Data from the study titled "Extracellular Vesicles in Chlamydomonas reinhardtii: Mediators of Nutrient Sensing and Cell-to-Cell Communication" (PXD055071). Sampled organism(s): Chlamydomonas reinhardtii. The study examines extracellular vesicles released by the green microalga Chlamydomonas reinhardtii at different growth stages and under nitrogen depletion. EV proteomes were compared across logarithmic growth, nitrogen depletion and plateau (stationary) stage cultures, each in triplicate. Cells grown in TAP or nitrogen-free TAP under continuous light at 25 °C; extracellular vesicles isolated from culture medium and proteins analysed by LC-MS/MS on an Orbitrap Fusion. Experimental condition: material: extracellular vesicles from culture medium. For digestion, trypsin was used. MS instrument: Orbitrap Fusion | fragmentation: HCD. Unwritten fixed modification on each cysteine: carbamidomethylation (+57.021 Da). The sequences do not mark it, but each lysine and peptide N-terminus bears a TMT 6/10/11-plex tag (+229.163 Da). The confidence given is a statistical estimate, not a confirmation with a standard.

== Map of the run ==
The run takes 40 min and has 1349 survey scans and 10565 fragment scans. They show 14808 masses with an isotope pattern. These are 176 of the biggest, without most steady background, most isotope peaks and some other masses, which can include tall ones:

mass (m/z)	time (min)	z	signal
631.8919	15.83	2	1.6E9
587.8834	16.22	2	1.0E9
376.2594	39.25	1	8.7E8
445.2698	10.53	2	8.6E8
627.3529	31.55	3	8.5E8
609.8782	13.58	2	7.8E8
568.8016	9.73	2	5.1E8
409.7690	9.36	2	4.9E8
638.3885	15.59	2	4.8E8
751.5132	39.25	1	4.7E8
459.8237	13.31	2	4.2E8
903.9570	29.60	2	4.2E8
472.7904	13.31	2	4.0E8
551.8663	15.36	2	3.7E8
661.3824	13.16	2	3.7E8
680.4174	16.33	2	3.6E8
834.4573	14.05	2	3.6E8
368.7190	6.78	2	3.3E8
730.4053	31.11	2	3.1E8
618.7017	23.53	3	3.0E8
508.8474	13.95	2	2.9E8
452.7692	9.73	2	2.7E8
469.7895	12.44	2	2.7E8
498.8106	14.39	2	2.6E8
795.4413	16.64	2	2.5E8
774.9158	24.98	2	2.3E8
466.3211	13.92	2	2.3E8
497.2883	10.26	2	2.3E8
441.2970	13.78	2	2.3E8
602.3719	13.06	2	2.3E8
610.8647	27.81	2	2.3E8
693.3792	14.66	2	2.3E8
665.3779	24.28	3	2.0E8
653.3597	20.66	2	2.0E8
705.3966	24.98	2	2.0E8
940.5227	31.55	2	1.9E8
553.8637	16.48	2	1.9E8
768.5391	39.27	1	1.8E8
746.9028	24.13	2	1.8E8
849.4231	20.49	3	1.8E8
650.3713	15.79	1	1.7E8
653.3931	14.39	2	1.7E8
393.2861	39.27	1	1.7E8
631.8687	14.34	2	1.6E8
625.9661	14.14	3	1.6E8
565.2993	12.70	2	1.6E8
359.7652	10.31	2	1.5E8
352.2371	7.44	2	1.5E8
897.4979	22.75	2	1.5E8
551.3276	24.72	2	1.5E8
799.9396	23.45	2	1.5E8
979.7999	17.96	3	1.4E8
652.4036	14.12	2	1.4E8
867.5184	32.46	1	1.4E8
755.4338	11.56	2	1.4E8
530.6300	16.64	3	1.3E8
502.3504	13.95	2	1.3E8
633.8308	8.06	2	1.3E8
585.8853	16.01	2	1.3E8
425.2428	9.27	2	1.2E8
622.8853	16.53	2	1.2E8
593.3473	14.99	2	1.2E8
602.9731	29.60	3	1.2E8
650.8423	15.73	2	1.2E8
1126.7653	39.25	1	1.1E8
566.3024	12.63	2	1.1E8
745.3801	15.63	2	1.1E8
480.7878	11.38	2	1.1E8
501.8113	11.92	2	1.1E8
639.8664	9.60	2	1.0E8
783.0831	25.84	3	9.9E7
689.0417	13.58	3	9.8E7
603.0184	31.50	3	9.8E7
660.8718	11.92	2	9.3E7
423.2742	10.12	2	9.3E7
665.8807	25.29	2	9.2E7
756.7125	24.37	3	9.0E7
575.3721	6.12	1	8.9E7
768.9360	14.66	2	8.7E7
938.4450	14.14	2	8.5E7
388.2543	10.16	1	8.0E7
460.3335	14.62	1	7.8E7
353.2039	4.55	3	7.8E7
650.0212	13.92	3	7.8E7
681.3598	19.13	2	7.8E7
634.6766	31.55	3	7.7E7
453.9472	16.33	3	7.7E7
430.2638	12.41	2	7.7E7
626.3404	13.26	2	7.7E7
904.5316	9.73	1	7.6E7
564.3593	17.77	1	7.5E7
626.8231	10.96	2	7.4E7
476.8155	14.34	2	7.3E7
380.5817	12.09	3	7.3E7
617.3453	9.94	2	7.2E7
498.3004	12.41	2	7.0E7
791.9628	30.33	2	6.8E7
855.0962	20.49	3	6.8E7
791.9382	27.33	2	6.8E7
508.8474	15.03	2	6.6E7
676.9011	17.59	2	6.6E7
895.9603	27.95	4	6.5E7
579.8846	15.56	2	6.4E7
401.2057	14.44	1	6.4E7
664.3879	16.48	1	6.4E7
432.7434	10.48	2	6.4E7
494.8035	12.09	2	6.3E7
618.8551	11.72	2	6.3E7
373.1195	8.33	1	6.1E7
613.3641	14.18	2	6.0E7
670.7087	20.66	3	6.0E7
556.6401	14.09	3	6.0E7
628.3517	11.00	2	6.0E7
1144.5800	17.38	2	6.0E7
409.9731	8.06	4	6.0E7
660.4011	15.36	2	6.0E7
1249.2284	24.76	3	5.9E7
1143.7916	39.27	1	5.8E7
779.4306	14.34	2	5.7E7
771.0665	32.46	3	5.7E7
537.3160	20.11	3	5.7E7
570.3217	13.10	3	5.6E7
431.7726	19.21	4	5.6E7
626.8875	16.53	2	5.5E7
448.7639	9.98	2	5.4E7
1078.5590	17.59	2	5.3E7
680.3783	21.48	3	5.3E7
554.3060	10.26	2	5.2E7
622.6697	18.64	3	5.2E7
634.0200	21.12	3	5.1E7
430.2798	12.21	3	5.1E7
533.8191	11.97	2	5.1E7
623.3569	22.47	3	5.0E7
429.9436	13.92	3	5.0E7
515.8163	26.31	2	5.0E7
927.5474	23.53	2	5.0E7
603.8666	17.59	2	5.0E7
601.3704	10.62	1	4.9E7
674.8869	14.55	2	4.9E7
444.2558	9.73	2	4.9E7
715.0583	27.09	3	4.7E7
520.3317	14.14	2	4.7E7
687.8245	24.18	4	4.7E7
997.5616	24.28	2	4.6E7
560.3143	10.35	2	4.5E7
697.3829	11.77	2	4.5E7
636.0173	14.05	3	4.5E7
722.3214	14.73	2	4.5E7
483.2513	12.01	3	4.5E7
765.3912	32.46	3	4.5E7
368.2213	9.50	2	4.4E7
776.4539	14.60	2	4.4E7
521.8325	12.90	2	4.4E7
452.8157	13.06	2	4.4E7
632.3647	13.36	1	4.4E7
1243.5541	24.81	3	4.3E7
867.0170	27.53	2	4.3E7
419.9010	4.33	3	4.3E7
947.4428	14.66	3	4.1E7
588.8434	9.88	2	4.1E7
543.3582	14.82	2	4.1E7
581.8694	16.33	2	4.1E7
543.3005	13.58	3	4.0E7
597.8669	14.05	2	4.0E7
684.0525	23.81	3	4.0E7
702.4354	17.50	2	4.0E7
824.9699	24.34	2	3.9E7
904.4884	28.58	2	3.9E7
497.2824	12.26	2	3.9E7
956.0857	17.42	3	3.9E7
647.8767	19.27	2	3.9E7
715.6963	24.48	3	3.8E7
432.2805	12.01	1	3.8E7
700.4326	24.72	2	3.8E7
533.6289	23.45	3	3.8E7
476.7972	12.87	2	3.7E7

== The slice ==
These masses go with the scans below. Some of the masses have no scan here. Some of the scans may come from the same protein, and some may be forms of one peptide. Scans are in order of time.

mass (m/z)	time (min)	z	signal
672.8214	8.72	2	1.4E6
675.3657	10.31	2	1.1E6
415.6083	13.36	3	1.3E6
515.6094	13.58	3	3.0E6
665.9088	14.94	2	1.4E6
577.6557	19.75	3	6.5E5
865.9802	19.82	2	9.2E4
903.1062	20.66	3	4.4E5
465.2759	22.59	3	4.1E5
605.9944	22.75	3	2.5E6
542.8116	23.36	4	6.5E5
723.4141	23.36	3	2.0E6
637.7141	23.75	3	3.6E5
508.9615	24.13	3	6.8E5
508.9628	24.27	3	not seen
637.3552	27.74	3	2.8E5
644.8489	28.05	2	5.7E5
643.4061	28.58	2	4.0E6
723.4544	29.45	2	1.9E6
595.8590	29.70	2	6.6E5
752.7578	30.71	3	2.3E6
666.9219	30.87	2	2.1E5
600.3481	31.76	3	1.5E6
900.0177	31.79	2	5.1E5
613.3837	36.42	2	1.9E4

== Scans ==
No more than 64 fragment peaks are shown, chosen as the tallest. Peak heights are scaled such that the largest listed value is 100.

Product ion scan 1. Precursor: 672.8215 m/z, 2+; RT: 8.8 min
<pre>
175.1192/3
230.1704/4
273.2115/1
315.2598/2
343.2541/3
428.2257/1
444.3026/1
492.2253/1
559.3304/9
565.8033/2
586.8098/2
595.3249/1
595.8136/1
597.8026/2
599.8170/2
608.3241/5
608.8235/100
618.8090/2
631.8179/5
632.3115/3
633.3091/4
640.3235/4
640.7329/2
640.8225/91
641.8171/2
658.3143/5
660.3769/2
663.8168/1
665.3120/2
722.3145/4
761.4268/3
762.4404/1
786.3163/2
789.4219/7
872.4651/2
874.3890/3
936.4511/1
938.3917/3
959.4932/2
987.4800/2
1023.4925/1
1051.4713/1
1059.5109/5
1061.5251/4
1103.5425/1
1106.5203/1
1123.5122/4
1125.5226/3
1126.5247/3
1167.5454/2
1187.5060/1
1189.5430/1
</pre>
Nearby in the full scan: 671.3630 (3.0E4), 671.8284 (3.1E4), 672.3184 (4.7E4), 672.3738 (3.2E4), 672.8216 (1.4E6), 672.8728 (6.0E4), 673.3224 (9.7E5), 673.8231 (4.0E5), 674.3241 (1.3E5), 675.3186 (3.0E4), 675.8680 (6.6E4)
Fragment assignments: 175.1192 y1; 230.1704 cleaved tag; 315.2598 a1; 343.2541 b1; 444.3026 b2; 492.2253 y4-CH4SO; 559.3304 b3; 640.8225 prec-CH4SO 2+; 660.3769 b4; 663.8168 prec-H2O 2+; 722.3145 y6-CH4SO; 761.4268 a5; 786.3163 y6; 789.4219 b5; 936.4511 b6; 938.3917 y8-CH4SO; 959.4932 b7-CH4SO; 1023.4925 b7; 1106.5203 b8-CH4SO
Peptide: LTDTEM(ox)SM(ox)R
Confidence in the match: highly likely, 90%
Other contenders: none in contention

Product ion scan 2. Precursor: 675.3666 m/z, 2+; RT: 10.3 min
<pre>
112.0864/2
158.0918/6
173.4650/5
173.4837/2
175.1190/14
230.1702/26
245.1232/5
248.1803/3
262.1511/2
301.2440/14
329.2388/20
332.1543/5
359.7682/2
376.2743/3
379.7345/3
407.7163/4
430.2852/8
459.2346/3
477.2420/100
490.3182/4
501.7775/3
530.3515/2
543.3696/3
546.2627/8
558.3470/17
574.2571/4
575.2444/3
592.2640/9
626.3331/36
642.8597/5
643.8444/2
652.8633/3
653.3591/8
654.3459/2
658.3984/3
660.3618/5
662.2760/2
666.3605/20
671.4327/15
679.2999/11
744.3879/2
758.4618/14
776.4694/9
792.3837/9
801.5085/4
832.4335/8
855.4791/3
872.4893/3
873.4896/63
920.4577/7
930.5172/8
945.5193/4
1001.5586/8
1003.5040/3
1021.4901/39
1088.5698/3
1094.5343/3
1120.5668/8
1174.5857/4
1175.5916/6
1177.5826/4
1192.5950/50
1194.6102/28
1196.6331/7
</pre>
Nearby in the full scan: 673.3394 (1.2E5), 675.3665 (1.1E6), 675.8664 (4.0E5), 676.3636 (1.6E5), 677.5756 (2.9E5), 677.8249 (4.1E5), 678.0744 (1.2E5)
Fragment assignments: 112.0864 immonium R-NH3; 158.0918 y1-NH3; 175.1190 y1; 230.1702 cleaved tag; 245.1232 y2-NH3; 262.1511 y2; 301.2440 a1; 329.2388 b1; 332.1543 y3-NH3; 430.2852 b2; 459.2346 y5-H2O; 477.2420 y5; 530.3515 a3; 558.3470 b3; 574.2571 y6-H2O; 575.2444 y6-NH3; 592.2640 y6; 662.2760 y7-NH3; 666.3605 prec-H2O 2+; 671.4327 b4; 679.2999 y7; 758.4618 b5; 792.3837 y8; 855.4791 b6-H2O; 873.4896 b6; 920.4577 y9; 930.5172 b7; 1001.5586 b8; 1021.4901 y10; 1088.5698 b9
Peptide: VTQLSN(deam)GASSR
Confidence in the match: almost certain, 99%
Other contenders: none in contention

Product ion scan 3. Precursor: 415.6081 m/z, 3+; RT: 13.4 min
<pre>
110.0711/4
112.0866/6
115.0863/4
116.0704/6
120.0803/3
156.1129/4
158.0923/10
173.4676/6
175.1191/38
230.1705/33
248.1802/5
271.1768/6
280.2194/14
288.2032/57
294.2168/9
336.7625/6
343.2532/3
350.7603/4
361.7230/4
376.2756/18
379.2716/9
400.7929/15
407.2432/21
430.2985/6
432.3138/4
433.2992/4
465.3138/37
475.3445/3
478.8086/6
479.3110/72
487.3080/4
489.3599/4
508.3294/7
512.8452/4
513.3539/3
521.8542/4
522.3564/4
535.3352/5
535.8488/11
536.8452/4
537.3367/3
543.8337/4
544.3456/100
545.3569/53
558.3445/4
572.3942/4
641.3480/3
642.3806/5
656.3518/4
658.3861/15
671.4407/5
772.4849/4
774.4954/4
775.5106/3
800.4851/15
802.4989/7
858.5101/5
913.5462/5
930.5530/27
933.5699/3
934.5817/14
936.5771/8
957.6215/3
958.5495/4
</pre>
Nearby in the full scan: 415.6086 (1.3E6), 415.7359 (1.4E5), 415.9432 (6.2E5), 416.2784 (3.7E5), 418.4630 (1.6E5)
Fragment assignments: 112.0866 immonium R-NH3; 158.0923 y1-NH3; 175.1191 y1; 230.1705 cleaved tag; 271.1768 y2-NH3; 288.2032 y2; 294.2168 b1 2+; 350.7603 b2 2+; 379.2716 b3 2+; 479.3110 b5 2+; 535.8488 b6 2+; 658.3861 y6; 957.6215 b5
Peptide: KLGAELR
Confidence in the match: about even, 55%
Other contenders: none in contention

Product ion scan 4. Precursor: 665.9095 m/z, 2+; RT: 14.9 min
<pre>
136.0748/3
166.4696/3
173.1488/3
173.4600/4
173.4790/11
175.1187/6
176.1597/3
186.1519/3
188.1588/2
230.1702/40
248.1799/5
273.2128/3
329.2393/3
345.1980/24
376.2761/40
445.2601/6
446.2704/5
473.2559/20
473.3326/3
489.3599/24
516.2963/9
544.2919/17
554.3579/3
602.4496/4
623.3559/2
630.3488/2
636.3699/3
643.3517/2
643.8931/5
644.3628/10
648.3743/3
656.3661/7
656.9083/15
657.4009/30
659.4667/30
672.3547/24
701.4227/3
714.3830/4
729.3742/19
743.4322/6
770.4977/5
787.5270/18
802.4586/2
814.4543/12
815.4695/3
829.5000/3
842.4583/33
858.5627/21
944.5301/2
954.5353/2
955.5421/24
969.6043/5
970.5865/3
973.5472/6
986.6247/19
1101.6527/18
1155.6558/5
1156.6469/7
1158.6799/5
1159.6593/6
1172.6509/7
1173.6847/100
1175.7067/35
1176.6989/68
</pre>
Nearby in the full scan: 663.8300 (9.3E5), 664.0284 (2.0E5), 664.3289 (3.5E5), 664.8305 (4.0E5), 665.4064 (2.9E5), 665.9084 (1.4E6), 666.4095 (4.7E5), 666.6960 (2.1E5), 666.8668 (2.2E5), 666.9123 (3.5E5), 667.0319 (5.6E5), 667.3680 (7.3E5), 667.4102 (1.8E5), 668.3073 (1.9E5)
Fragment assignments: 230.1702 cleaved tag; 345.1980 b1; 376.2761 y1; 445.2601 a2; 473.2559 b2; 489.3599 y2; 516.2963 a3; 544.2919 b3; 602.4496 y3; 656.9083 prec-H2O 2+; 657.4009 prec-NH3 2+; 659.4667 y4; 672.3547 b4; 729.3742 b5; 770.4977 y5-NH3; 787.5270 y5; 842.4583 b6; 858.5627 y6; 955.5421 b7; 986.6247 y7
Peptide: DQAQGIIK
Confidence in the match: almost certain, 98%
Other contenders: none in contention

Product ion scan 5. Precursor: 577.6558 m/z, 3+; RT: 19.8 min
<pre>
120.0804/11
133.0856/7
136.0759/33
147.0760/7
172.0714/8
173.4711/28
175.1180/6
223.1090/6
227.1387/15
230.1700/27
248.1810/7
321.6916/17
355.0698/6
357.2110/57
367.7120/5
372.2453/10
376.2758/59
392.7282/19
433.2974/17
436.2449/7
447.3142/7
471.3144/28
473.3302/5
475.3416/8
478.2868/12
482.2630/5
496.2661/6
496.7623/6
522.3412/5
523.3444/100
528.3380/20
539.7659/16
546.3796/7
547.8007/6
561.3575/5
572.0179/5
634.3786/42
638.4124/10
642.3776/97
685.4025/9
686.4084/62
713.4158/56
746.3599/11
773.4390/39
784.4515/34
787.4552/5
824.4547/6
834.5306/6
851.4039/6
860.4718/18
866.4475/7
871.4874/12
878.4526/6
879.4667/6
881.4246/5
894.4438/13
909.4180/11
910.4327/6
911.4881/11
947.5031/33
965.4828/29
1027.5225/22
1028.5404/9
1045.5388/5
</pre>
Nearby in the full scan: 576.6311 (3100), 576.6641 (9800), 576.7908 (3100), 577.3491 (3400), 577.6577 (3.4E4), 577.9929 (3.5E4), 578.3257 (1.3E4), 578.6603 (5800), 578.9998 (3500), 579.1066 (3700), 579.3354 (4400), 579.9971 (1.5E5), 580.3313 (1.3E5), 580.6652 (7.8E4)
Fragment assignments: 120.0804 immonium F; 136.0759 immonium Y; 172.0714 int. GN; 230.1700 cleaved tag; 372.2453 b2; 376.2758 y1; 471.3144 b3; 523.3444 y2; 528.3380 b4; 642.3776 b5; 686.4084 y3; 713.4158 b6; 773.4390 y4; 784.4515 b7; 860.4718 y5; 871.4874 b8; 947.5031 y6; 1045.5388 b10
Peptide: AAVGNAASSSYFK
Confidence in the match: almost certain, 99%
Other contenders: none in contention

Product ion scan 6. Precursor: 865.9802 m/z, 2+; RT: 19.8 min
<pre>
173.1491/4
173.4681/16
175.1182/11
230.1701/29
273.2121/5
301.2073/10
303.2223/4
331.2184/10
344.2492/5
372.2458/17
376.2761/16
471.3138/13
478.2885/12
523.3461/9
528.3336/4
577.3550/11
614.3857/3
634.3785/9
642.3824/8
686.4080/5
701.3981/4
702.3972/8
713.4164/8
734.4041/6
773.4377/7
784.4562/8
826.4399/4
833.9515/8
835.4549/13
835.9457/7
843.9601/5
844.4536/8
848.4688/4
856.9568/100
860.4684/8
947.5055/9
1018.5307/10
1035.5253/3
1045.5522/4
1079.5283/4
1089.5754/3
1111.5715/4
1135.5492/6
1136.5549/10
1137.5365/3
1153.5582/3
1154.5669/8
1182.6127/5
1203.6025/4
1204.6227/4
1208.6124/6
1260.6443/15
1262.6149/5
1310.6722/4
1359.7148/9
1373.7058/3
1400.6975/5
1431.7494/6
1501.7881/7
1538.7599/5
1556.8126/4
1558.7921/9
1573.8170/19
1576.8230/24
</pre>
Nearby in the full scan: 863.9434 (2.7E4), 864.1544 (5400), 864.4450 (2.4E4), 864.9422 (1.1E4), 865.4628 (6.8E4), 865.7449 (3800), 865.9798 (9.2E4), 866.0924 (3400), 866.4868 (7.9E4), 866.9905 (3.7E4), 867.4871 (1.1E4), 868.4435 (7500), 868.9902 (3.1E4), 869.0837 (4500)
The same neutral mass as scan 5, at another charge and at about the same time. The peaks in common include that scan's b7, b10, y1, y2, y3, y4, y5 and y6.
Fragment assignments: 230.1701 cleaved tag; 273.2121 a1; 301.2073 b1; 344.2492 a2; 372.2458 b2; 376.2761 y1; 471.3138 b3; 523.3461 y2; 528.3336 b4; 614.3857 a5; 642.3824 b5; 686.4080 y3; 713.4164 b6; 773.4377 y4; 784.4562 b7; 860.4684 y5; 947.5055 y6; 1018.5307 y7; 1045.5522 b10; 1089.5754 y8; 1208.6124 b11; 1260.6443 y10; 1359.7148 y11
Peptide: AAVGNAASSSYFK
Confidence in the match: almost certain, 99%
Other contenders: none in contention

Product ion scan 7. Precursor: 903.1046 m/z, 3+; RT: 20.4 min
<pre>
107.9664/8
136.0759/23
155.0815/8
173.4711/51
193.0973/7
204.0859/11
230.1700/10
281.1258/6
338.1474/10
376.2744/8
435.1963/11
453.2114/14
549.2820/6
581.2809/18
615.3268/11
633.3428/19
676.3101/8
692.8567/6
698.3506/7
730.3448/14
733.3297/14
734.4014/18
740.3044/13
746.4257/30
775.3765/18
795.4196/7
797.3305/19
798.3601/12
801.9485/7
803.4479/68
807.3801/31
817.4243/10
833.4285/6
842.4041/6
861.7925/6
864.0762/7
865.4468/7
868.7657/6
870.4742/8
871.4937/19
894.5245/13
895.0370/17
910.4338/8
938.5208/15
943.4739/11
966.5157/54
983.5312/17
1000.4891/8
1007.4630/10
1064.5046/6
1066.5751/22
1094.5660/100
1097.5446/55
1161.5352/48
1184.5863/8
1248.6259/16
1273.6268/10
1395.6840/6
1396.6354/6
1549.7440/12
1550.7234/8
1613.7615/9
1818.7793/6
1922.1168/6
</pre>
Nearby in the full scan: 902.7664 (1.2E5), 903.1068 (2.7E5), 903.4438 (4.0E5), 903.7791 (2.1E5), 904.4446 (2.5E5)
Fragment assignments: 136.0759 immonium Y; 155.0815 int. PG; 204.0859 y3-H2O 2+; 230.1700 cleaved tag; 338.1474 y2; 453.2114 int. PGPGGS; 581.2809 y11 2+; 615.3268 b4-H2O; 633.3428 b4; 676.3101 y6-CH4SO; 730.3448 y15 2+; 733.3297 y7-CH4SO; 740.3044 y6; 746.4257 b5; 775.3765 y17-CH4SO 2+; 797.3305 y7; 798.3601 y17-H2O 2+; 803.4479 b6; 807.3801 y17 2+; 938.5208 a7; 943.4739 y9-CH4SO; 966.5157 b7; 1000.4891 y10-CH4SO; 1007.4630 y9; 1064.5046 y10; 1066.5751 a8; 1094.5660 b8; 1097.5446 y11-CH4SO; 1161.5352 y11; 1248.6259 b10; 1549.7440 y17-CH4SO; 1613.7615 y17
Peptide: NTSTLGYQPGPGGSPGPLGPM(ox)ASM(diox)R
Confidence in the match: highly likely, 85%
Other contenders: NTSTLGYQPGPGGSPGPLGP(ox)MASM(diox)R - less likely, 5%
Positional isomers that this scan does not fully resolve.

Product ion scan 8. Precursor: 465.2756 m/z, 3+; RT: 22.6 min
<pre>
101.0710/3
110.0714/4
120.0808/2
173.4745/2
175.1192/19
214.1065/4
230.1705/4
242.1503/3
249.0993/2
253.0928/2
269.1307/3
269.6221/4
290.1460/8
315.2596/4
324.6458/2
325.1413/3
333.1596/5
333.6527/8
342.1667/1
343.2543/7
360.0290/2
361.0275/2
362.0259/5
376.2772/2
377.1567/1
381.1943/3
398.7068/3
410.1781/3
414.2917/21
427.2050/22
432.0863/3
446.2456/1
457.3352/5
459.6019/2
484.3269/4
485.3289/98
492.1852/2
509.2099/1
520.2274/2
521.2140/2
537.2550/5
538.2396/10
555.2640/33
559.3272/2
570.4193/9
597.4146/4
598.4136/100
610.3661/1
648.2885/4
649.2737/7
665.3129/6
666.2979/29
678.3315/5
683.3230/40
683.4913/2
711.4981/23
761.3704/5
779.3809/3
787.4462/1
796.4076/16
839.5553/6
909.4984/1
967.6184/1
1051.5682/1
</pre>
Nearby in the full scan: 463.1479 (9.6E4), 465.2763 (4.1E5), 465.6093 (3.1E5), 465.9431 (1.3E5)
Fragment assignments: 101.0710 immonium Q; 110.0714 immonium H; 175.1192 y1; 214.1065 y3 2+; 230.1705 cleaved tag; 242.1503 int. LQ; 253.0928 int. HD; 269.1307 y4-H2O 2+; 269.6221 y4-NH3 2+; 290.1460 y2; 315.2596 a1; 333.1596 y5-H2O 2+; 333.6527 y5-NH3 2+; 342.1667 y5 2+; 343.2543 b1; 398.7068 y6 2+; 410.1781 y3-NH3; 414.2917 b2; 427.2050 y3; 446.2456 y7-H2O 2+; 457.3352 a3; 459.6019 prec-NH3 3+; 485.3289 b3; 509.2099 int. QQHD; 537.2550 y4-H2O; 538.2396 y4-NH3; 555.2640 y4; 570.4193 a4; 598.4136 b4; 665.3129 y5-H2O; 666.2979 y5-NH3; 683.3230 y5; 711.4981 b5; 779.3809 y6-NH3; 796.4076 y6; 839.5553 b6; 909.4984 y7; 967.6184 b7; 1051.5682 y9
Peptide: IAALLQQHDR
Confidence in the match: almost certain, 99%
Other contenders: none in contention

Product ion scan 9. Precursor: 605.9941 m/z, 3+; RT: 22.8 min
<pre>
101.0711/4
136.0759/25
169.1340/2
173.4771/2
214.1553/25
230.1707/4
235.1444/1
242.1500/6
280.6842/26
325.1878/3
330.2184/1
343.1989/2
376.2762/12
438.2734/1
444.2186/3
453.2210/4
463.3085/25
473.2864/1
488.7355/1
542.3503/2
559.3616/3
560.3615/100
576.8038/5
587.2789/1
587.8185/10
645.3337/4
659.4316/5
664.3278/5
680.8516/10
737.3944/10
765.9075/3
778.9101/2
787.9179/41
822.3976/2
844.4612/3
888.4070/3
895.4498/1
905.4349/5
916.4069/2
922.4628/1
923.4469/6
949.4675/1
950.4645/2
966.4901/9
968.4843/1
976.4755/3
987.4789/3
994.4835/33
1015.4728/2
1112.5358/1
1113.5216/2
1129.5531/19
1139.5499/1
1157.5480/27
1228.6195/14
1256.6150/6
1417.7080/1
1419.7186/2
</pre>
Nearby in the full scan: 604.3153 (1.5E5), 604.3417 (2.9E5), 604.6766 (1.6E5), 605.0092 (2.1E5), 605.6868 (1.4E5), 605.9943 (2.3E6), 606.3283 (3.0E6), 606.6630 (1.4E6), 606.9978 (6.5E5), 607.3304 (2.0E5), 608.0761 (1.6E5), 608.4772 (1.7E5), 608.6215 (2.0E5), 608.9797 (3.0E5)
Fragment assignments: none made
Peptide: unassigned

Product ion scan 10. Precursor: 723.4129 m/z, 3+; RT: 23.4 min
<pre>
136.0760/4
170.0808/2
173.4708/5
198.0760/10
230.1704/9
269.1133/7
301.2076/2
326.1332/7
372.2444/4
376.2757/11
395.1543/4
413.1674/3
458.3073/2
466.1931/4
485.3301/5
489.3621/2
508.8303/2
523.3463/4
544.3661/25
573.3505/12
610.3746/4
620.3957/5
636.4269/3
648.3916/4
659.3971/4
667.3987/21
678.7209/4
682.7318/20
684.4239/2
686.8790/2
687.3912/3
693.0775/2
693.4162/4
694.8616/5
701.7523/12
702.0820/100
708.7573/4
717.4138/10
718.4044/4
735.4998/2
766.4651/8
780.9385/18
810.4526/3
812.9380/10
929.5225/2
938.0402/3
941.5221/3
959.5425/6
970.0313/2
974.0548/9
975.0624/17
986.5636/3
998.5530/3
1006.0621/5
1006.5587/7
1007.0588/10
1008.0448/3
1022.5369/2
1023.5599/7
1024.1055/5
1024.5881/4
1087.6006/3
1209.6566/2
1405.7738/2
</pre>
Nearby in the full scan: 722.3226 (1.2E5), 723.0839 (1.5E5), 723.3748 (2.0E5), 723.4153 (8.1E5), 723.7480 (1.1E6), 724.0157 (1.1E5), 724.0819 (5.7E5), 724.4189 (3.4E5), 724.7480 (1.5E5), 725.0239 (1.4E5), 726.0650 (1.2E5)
Fragment assignments: 136.0760 immonium Y; 230.1704 cleaved tag; 301.2076 b1; 372.2444 b2; 376.2757 y1; 485.3301 b3; 508.8303 y5 2+; 544.3661 y3; 573.3505 y6 2+; 620.3957 a4; 648.3916 b4; 659.3971 y4; 702.0820 prec-CH4SO 3+; 717.4138 prec-H2O 3+; 812.9380 b10 2+; 959.5425 b7-CH4SO
Peptide: AALYM(ox)LDEKDPAK
Confidence in the match: almost certain, 99%
Other contenders: none in contention

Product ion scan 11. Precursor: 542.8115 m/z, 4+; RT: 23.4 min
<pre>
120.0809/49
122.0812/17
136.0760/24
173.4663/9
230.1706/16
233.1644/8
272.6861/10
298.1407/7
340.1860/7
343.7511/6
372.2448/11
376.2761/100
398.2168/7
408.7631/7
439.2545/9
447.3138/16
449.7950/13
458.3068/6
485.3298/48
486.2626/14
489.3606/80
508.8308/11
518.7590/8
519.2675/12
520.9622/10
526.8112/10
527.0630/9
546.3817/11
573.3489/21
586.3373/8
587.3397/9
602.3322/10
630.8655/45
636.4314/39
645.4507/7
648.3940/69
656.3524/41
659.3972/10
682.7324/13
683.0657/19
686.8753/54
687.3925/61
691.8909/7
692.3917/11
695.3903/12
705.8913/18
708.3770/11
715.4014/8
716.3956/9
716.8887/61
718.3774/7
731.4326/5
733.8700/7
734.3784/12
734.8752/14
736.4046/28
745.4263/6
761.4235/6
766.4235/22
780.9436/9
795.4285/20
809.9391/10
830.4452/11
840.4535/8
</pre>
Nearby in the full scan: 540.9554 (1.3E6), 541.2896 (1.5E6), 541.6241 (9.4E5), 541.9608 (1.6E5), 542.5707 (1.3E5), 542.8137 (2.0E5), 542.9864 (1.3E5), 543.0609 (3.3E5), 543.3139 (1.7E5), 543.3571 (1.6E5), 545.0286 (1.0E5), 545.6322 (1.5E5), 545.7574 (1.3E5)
The same neutral mass as scan 10, in a different charge state and at about the same time. Shared peaks include that scan's b2, b3, b4, y1, y4, y5 2+ and y6 2+.
Fragment assignments: 136.0760 immonium Y; 230.1706 cleaved tag; 272.6861 y3 2+; 372.2448 b2; 376.2761 y1; 447.3138 y2; 485.3298 b3; 508.8308 y5 2+; 526.8112 prec-CH4SO 4+; 527.0630 prec-CH4SO 4+ 13C; 573.3489 y6 2+; 602.3322 int. DEK; 630.8655 y7 2+; 648.3940 b4; 659.3972 y4; 731.4326 b5-CH4SO; 795.4285 b5
Peptide: AALYM(ox)LDEKDPAK
Confidence in the match: almost certain, 99%
Other contenders: none in contention

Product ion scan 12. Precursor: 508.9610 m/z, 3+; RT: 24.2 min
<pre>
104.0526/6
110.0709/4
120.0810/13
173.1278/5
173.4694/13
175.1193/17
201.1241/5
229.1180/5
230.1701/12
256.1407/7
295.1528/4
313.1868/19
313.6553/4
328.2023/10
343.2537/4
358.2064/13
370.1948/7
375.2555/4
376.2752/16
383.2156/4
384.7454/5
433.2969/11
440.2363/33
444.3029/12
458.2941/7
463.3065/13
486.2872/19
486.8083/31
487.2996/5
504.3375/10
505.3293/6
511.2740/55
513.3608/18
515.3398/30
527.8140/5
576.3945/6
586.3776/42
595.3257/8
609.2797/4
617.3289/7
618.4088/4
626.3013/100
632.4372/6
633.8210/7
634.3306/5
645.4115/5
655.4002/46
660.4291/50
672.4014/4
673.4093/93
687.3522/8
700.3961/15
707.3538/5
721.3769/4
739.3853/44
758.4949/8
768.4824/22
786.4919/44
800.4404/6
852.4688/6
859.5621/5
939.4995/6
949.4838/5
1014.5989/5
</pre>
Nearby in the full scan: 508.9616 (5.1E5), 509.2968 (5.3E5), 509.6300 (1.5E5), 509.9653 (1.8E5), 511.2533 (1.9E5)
Fragment assignments: 110.0709 immonium H; 173.1278 int. SL-CO; 175.1193 y1; 201.1241 int. SL; 229.1180 int. LD; 230.1701 cleaved tag; 256.1407 y5 2+; 295.1528 y2-NH3; 313.6553 y6 2+; 370.1948 y7 2+; 383.2156 y3; 440.2363 y4; 444.3029 b2; 511.2740 y5; 515.3398 b3; 586.3776 b4; 609.2797 y6-NH3; 626.3013 y6; 645.4115 a5; 655.4002 b5-H2O; 673.4093 b5; 721.3769 y7-H2O; 739.3853 y7; 758.4949 a6; 768.4824 b6-H2O; 786.4919 b6; 852.4688 y8; 939.4995 y9; 1014.5989 b8
Peptide: TLAASLLDAGAHR
Confidence in the match: almost certain, 99%
Other contenders: none in contention

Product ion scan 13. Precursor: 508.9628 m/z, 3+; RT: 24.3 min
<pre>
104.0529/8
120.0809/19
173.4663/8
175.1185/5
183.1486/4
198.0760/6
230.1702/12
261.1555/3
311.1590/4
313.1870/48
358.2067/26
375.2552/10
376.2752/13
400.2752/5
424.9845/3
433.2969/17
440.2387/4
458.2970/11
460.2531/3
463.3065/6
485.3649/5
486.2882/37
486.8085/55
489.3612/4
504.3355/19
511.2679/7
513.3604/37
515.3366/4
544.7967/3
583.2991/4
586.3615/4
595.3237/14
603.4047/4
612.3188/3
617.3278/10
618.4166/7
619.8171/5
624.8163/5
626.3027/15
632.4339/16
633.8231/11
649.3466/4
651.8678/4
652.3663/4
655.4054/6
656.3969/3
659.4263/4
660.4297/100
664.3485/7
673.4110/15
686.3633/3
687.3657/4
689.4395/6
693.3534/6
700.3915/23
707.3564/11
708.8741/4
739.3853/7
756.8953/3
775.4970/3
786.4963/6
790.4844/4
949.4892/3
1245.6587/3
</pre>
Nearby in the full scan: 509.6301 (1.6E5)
The same precursor as scan 12 and at about the same time. Shared peaks include that scan's b3, b5, b6, y1, y4, y5, y6 and y7.
Fragment assignments: 175.1185 y1; 230.1702 cleaved tag; 440.2387 y4; 511.2679 y5; 515.3366 b3; 626.3027 y6; 655.4054 b5-H2O; 673.4110 b5; 739.3853 y7; 786.4963 b6
Peptide: TLAASLLDAGAHR
Confidence in the match: highly likely, 90%
Other contenders: none in contention

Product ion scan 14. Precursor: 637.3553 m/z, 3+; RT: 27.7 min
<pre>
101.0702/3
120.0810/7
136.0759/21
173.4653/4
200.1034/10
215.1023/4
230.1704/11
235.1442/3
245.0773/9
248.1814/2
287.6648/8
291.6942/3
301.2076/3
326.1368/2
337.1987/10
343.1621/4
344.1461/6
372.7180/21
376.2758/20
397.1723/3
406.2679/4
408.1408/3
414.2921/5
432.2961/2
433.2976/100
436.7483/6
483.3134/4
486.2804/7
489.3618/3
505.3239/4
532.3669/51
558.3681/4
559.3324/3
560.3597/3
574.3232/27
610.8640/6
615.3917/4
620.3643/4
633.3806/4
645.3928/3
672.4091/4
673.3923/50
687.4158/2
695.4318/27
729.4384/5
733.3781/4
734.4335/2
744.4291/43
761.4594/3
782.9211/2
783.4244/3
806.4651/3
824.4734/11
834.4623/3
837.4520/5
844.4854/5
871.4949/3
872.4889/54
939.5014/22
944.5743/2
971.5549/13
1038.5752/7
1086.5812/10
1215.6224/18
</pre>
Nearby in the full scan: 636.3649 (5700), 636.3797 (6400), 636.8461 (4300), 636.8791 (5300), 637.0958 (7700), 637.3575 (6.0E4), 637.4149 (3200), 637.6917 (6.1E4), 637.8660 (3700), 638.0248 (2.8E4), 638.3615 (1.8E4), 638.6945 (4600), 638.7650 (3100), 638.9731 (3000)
Fragment assignments: 101.0702 immonium Q; 136.0759 immonium Y; 200.1034 int. AQ; 215.1023 int. VD; 230.1704 cleaved tag; 245.0773 int. DE; 301.2076 b1; 326.1368 int. VDE-H2O; 343.1621 int. QVD; 344.1461 int. VDE; 376.2758 y1; 408.1408 int. DEY; 414.2921 b2; 433.2976 y2; 532.3669 y3; 574.3232 b3; 645.3928 a4; 673.3923 b4; 695.4318 y4; 744.4291 b5; 806.4651 y5-H2O; 824.4734 y5; 872.4889 b6; 939.5014 y6; 971.5549 b7; 1038.5752 y7; 1086.5812 b8; 1215.6224 b9
Peptide: ALCVAQVDEYVGK
Confidence in the match: almost certain, 99%
Other contenders: none in contention

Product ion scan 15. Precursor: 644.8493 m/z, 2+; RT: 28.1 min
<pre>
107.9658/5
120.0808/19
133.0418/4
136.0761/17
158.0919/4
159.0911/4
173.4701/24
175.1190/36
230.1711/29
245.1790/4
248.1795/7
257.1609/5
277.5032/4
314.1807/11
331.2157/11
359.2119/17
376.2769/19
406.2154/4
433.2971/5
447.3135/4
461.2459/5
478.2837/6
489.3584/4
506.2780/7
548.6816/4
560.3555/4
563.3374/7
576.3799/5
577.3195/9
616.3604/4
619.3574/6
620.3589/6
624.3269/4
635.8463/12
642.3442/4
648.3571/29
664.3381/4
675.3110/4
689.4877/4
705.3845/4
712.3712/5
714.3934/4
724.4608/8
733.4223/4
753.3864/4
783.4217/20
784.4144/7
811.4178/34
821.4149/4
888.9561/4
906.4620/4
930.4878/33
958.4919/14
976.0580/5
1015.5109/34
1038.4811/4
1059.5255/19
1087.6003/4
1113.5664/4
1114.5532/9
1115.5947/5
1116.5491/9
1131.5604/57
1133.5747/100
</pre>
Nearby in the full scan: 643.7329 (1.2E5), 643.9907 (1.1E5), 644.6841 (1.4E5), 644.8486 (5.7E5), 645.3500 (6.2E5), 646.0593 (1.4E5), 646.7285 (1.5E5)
Fragment assignments: 120.0808 immonium F; 136.0761 immonium Y; 158.0919 y1-NH3; 175.1190 y1; 230.1711 cleaved tag; 257.1609 y2-NH3; 314.1807 y3-NH3; 331.2157 a1; 359.2119 b1; 461.2459 y4-NH3; 478.2837 y4; 506.2780 b2; 577.3195 b3; 620.3589 a4; 635.8463 prec-H2O 2+; 648.3571 b4; 712.3712 y6; 783.4217 y7; 811.4178 b5; 930.4878 y8; 958.4919 b6; 1015.5109 b7
Peptide: EFAAYFGVR
Confidence in the match: almost certain, 99%
Other contenders: none in contention

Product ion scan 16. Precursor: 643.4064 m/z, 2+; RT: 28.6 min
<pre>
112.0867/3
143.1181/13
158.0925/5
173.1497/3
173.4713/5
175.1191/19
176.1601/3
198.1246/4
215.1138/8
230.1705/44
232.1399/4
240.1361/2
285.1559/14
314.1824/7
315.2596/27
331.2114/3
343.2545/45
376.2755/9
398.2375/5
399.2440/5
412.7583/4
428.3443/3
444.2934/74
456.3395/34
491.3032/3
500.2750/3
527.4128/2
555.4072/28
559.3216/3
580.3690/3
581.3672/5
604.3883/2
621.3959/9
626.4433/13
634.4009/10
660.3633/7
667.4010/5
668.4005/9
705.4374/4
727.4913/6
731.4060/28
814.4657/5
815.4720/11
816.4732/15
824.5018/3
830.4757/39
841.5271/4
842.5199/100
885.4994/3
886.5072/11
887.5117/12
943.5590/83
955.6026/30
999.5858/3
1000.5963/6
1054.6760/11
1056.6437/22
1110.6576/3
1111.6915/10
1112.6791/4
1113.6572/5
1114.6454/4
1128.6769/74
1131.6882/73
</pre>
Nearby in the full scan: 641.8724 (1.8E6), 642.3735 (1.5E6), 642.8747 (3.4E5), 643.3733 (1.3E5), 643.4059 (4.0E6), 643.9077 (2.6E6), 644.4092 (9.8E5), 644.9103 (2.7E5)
Fragment assignments: 112.0867 immonium R-NH3; 158.0925 y1-NH3; 175.1191 y1; 215.1138 y2-NH3; 230.1705 cleaved tag; 232.1399 y2; 314.1824 y3-NH3; 315.2596 a1; 331.2114 y3; 343.2545 b1; 428.3443 a2; 444.2934 y4; 456.3395 b2; 527.4128 a3; 555.4072 b3; 559.3216 y5; 626.4433 b4; 634.4009 prec-H2O 2+; 660.3633 y6; 727.4913 b5; 731.4060 y7; 824.5018 b6-H2O; 830.4757 y8; 842.5199 b6; 943.5590 y9; 955.6026 b7; 1054.6760 b8; 1111.6915 b9
Peptide: ILVATDLVGR
Confidence in the match: almost certain, 99%
Other contenders: none in contention

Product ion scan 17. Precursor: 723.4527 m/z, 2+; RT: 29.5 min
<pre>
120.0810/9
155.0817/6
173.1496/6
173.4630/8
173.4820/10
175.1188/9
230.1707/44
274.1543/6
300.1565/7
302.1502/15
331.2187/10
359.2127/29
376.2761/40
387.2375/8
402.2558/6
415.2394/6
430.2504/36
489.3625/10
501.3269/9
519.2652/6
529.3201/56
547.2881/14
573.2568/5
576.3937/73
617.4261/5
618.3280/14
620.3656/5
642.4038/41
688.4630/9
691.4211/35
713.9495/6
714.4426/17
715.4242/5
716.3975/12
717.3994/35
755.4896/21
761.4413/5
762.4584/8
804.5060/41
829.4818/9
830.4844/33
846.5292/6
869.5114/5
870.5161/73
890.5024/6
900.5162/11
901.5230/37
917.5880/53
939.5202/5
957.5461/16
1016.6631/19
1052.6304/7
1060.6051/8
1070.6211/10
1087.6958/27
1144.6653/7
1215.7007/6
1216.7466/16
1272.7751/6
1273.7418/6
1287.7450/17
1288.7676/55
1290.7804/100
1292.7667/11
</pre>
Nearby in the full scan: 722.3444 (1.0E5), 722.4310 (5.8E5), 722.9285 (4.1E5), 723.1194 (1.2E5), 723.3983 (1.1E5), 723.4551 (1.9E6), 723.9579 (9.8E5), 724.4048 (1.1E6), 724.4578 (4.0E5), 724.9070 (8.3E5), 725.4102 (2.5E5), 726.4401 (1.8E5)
Fragment assignments: 230.1707 cleaved tag; 331.2187 a1; 359.2127 b1; 376.2761 y1; 402.2558 a2; 430.2504 b2; 489.3625 y2; 501.3269 a3; 529.3201 b3; 576.3937 y3; 642.4038 b4; 691.4211 y4; 714.4426 prec-H2O 2+; 755.4896 b5; 804.5060 y5; 870.5161 b6; 917.5880 y6; 957.5461 b7; 1016.6631 y7; 1052.6304 b8-H2O; 1087.6958 y8
Peptide: EAVLLN(deam)SLK
Confidence in the match: almost certain, 99%
Other contenders: none in contention

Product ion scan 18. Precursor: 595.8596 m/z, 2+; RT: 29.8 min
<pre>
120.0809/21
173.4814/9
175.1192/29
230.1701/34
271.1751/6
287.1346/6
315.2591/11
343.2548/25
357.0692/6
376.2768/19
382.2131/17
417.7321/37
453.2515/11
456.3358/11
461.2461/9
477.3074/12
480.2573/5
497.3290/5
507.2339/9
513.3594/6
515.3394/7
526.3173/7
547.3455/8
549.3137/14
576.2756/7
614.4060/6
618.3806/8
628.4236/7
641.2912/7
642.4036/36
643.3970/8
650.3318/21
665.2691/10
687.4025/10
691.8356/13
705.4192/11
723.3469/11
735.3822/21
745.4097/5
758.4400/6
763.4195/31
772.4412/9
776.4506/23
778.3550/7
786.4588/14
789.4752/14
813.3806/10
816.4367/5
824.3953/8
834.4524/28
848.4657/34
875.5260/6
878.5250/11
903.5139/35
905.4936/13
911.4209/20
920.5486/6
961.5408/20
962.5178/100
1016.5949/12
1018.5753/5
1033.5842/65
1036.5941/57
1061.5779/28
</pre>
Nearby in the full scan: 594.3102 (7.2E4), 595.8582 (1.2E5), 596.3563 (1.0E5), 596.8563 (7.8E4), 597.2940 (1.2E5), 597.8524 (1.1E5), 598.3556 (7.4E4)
Fragment assignments: 120.0809 immonium F; 175.1192 y1; 230.1701 cleaved tag; 271.1751 y2-NH3; 315.2591 a1; 343.2548 b1; 456.3358 b2; 513.3594 b3; 549.3137 y4; 614.4060 a4; 642.4036 b4; 735.3822 y6; 789.4752 b5; 848.4657 y7; 875.5260 a6; 903.5139 b6; 1016.5949 b7
Peptide: LLGEFNLR
Confidence in the match: almost certain, 99%
Other contenders: none in contention

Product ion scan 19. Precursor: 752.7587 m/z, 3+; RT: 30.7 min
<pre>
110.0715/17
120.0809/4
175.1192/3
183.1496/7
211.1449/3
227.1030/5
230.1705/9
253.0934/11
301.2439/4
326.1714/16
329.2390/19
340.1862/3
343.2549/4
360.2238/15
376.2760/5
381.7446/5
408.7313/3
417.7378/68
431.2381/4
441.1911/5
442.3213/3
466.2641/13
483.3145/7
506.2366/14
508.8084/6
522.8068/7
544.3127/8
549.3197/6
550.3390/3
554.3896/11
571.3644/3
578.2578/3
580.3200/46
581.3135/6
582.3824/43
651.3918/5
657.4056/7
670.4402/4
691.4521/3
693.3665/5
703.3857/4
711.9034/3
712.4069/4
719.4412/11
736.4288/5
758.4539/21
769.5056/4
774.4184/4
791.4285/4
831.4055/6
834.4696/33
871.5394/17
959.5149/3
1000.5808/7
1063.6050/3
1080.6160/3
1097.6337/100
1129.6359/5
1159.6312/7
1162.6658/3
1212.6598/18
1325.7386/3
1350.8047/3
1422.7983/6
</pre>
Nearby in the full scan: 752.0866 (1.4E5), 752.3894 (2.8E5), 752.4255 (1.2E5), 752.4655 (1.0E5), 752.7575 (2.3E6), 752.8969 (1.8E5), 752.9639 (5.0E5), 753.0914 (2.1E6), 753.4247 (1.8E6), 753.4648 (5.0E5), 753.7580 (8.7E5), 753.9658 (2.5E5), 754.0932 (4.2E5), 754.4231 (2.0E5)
Fragment assignments: 110.0715 immonium H; 175.1192 y1; 183.1496 int. PL-CO; 211.1449 int. PL; 227.1030 int. PE; 230.1705 cleaved tag; 253.0934 int. HD; 301.2439 a1; 326.1714 int. DPL; 329.2390 b1; 340.1862 int. PEL; 360.2238 b5 2+; 408.7313 b6-H2O 2+; 417.7378 b6 2+; 431.2381 y3; 466.2641 b7 2+; 483.3145 b3; 506.2366 int. PGVHD; 522.8068 b8 2+; 549.3197 y9 2+; 554.3896 a4; 580.3200 b9 2+; 582.3824 b4; 657.4056 y5; 693.3665 b11 2+; 703.3857 y12-NH3 2+; 711.9034 y12 2+; 712.4069 y12 2+ 13C; 719.4412 b5; 758.4539 y6; 791.4285 b13-H2O 2+; 834.4696 b6; 871.5394 y7; 1000.5808 y8; 1080.6160 y9-NH3; 1097.6337 y9; 1159.6312 b9; 1212.6598 y10; 1325.7386 y11; 1422.7983 y12
Peptide: VPGVHDPLDPELTILQQR
Confidence in the match: almost certain, 99%
Other contenders: none in contention

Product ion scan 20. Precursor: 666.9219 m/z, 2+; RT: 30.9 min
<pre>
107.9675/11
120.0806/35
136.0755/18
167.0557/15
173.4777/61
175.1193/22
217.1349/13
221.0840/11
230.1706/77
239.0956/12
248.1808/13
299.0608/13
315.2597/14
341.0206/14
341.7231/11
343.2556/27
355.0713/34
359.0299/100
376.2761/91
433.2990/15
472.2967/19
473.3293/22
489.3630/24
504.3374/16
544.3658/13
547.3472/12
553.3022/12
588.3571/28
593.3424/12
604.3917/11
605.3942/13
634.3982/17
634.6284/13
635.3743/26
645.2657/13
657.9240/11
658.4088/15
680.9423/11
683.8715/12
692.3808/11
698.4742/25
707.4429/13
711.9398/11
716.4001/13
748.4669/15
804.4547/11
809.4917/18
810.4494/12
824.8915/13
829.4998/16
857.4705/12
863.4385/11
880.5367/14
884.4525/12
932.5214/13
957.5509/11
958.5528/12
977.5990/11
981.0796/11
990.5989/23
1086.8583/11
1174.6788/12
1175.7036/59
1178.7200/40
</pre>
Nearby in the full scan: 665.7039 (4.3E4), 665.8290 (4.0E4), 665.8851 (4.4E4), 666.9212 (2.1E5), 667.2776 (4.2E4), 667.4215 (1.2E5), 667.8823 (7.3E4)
Fragment assignments: 230.1706 cleaved tag; 315.2597 a1; 343.2556 b1; 376.2761 y1; 472.2967 b2; 504.3374 y2; 635.3743 y3; 657.9240 prec-H2O 2+; 658.4088 prec-NH3 2+; 698.4742 b4; 748.4669 y4; 829.4998 b5; 957.5509 b6; 958.5528 b6 13C; 990.5989 y6
Peptide: IELLMQK
Confidence in the match: highly likely, 85%
Other contenders: none in contention

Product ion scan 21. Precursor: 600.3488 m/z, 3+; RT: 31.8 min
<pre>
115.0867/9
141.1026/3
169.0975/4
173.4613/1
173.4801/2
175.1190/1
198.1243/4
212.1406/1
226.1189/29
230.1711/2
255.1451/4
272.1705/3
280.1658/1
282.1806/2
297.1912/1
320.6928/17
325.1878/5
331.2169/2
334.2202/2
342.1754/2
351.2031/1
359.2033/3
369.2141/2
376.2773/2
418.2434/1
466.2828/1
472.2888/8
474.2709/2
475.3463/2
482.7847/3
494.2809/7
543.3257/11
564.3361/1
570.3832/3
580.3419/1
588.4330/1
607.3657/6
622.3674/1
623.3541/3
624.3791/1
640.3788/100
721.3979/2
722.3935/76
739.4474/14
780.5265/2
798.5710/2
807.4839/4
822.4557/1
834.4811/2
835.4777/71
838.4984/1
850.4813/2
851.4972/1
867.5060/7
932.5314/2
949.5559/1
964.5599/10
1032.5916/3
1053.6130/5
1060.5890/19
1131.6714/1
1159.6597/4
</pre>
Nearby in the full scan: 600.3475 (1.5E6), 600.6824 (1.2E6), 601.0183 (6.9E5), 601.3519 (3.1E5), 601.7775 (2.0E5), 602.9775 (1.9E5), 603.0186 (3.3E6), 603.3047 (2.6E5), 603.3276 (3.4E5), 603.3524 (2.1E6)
Fragment assignments: 141.1026 int. PA-CO; 169.0975 int. PA; 175.1190 y1; 198.1243 int. PQ-CO; 226.1189 int. PQ; 230.1711 cleaved tag; 255.1451 y2-NH3; 272.1705 y2; 282.1806 int. PAL; 320.6928 y6 2+; 325.1878 int. PQV; 331.2169 b1; 342.1754 y3-NH3; 359.2033 y3; 369.2141 int. PALS; 466.2828 a2; 472.2888 y4; 474.2709 y9-NH3 2+; 482.7847 y9 2+; 494.2809 b2; 543.3257 y5; 607.3657 b3; 622.3674 y6-H2O; 623.3541 y6-NH3; 640.3788 y6; 722.3935 b4; 739.4474 y7; 807.4839 a5; 835.4777 b5; 850.4813 y8-NH3; 867.5060 y8; 932.5314 b6; 964.5599 y9; 1032.5916 a7; 1060.5890 b7; 1159.6597 b8
Peptide: TYIDLPQVPALSPR
Confidence in the match: almost certain, 99%
Other contenders: none in contention

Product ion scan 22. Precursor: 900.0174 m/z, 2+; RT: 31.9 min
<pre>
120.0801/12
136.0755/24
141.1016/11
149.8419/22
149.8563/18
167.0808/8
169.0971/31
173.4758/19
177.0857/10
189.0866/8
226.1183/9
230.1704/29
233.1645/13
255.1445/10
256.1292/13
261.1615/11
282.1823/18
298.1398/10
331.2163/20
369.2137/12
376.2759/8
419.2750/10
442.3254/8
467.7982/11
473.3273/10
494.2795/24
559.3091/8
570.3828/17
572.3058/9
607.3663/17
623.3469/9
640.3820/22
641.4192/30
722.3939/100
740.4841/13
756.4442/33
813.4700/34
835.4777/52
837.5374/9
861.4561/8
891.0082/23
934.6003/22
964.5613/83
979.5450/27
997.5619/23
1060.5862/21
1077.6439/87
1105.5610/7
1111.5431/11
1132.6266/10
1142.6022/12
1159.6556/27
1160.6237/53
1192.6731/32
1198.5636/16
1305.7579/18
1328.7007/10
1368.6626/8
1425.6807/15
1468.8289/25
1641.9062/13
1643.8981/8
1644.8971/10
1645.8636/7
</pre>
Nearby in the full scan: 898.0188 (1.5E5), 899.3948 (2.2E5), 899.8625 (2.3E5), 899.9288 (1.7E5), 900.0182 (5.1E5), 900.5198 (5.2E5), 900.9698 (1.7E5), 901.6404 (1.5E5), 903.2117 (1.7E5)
The same neutral mass as scan 21, at another charge and at about the same time. Recurring here: scan 21's b2, b3, b4, b5, b7, b8, y6 and y9.
Fragment assignments: 136.0755 immonium Y; 141.1016 int. PA-CO; 169.0971 int. PA; 226.1183 int. PQ; 230.1704 cleaved tag; 255.1445 y2-NH3; 282.1823 int. PAL; 331.2163 b1; 369.2137 int. PALS; 494.2795 b2; 607.3663 b3; 623.3469 y6-NH3; 640.3820 y6; 722.3939 b4; 835.4777 b5; 891.0082 prec-H2O 2+; 964.5613 y9; 1060.5862 b7; 1077.6439 y10; 1159.6556 b8; 1192.6731 y11; 1305.7579 y12; 1468.8289 y13
Peptide: TYIDLPQVPALSPR
Confidence in the match: almost certain, 99%
Other contenders: none in contention

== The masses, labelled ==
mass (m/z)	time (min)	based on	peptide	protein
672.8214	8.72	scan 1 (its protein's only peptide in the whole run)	LTDTEM(ox)SM(ox)R	Protein kinase domain-containing protein (A0A2K3DWW9) (rests on one peptide)
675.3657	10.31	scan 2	VTQLSN(deam)GASSR	Pherophorin domain-containing protein (A0A2K3CT33)
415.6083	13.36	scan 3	KLGAELR (uncertain)	Ppc2, if the peptide is right
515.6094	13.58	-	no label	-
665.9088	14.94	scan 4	DQAQGIIK	Proton pump-interactor 1 (A0A2K3DYI3)
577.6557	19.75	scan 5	AAVGNAASSSYFK	Pherophorin domain-containing protein (A0A2K3CT33)
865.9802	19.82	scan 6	AAVGNAASSSYFK	Pherophorin domain-containing protein (A0A2K3CT33)
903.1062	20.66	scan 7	NTSTLGYQPGPGGSPGPLGPM(ox)ASM(diox)R (site uncertain)	Uncharacterized protein (A0A2K3DP61)
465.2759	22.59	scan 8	IAALLQQHDR	Ppc2
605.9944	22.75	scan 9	no label	-
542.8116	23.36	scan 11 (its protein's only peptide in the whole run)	AALYM(ox)LDEKDPAK	Calpain catalytic domain-containing protein (A0A2K3CQR8) (rests on one peptide)
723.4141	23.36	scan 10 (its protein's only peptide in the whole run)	AALYM(ox)LDEKDPAK	Calpain catalytic domain-containing protein (A0A2K3CQR8) (rests on one peptide)
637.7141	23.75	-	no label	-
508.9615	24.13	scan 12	TLAASLLDAGAHR	SAC domain-containing protein (A0A2K3DDN4)
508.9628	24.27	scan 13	TLAASLLDAGAHR	SAC domain-containing protein (A0A2K3DDN4)
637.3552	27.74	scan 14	ALCVAQVDEYVGK	Proton pump-interactor 1 (A0A2K3DYI3)
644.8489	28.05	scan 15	EFAAYFGVR	Uncharacterized protein (A0A2K3DP61)
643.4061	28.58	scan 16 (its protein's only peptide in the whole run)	ILVATDLVGR	RNA helicase (A8JIJ1) (rests on one peptide)
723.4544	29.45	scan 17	EAVLLN(deam)SLK	Uncharacterized protein (A0A2K3DP61)
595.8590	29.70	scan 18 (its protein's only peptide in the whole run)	LLGEFNLR	FAS1 domain-containing protein (A0A2K3CW59) (rests on one peptide)
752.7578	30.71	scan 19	VPGVHDPLDPELTILQQR	LciB
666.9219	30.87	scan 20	IELLMQK	SAC domain-containing protein (A0A2K3DDN4)
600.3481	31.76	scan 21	TYIDLPQVPALSPR	LciB
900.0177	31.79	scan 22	TYIDLPQVPALSPR	LciB
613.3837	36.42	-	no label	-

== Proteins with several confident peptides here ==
- Scans 2, 5 and 6: 2 peptides of Pherophorin domain-containing protein (CHLRE_16g654600v5, A0A2K3CT33). These scans cover residues 108-118 and 2827-2839 of its 3188 residues.
- Scans 4 and 14: 2 peptides of Proton pump-interactor 1 (CHLRE_03g194350v5, A0A2K3DYI3). These scans cover residues 245-252 and 324-336 of its 652 residues.
- Scans 7, 15 and 17: 3 peptides of Uncharacterized protein (CHLRE_06g278212v5, A0A2K3DP61). These scans cover residues 492-500, 928-952 and 984-992 of its 1225 residues.
- Scans 12, 13 and 20: 2 peptides of SAC domain-containing protein (CHLRE_09g388750v5, A0A2K3DDN4). These scans cover residues 179-191 and 365-371 of its 640 residues.
- Scans 19, 21 and 22: 2 peptides of Low-CO2 inducible protein LCIB (LciB, Q75NZ2). These scans cover residues 225-242 and 329-342 of its 448 residues.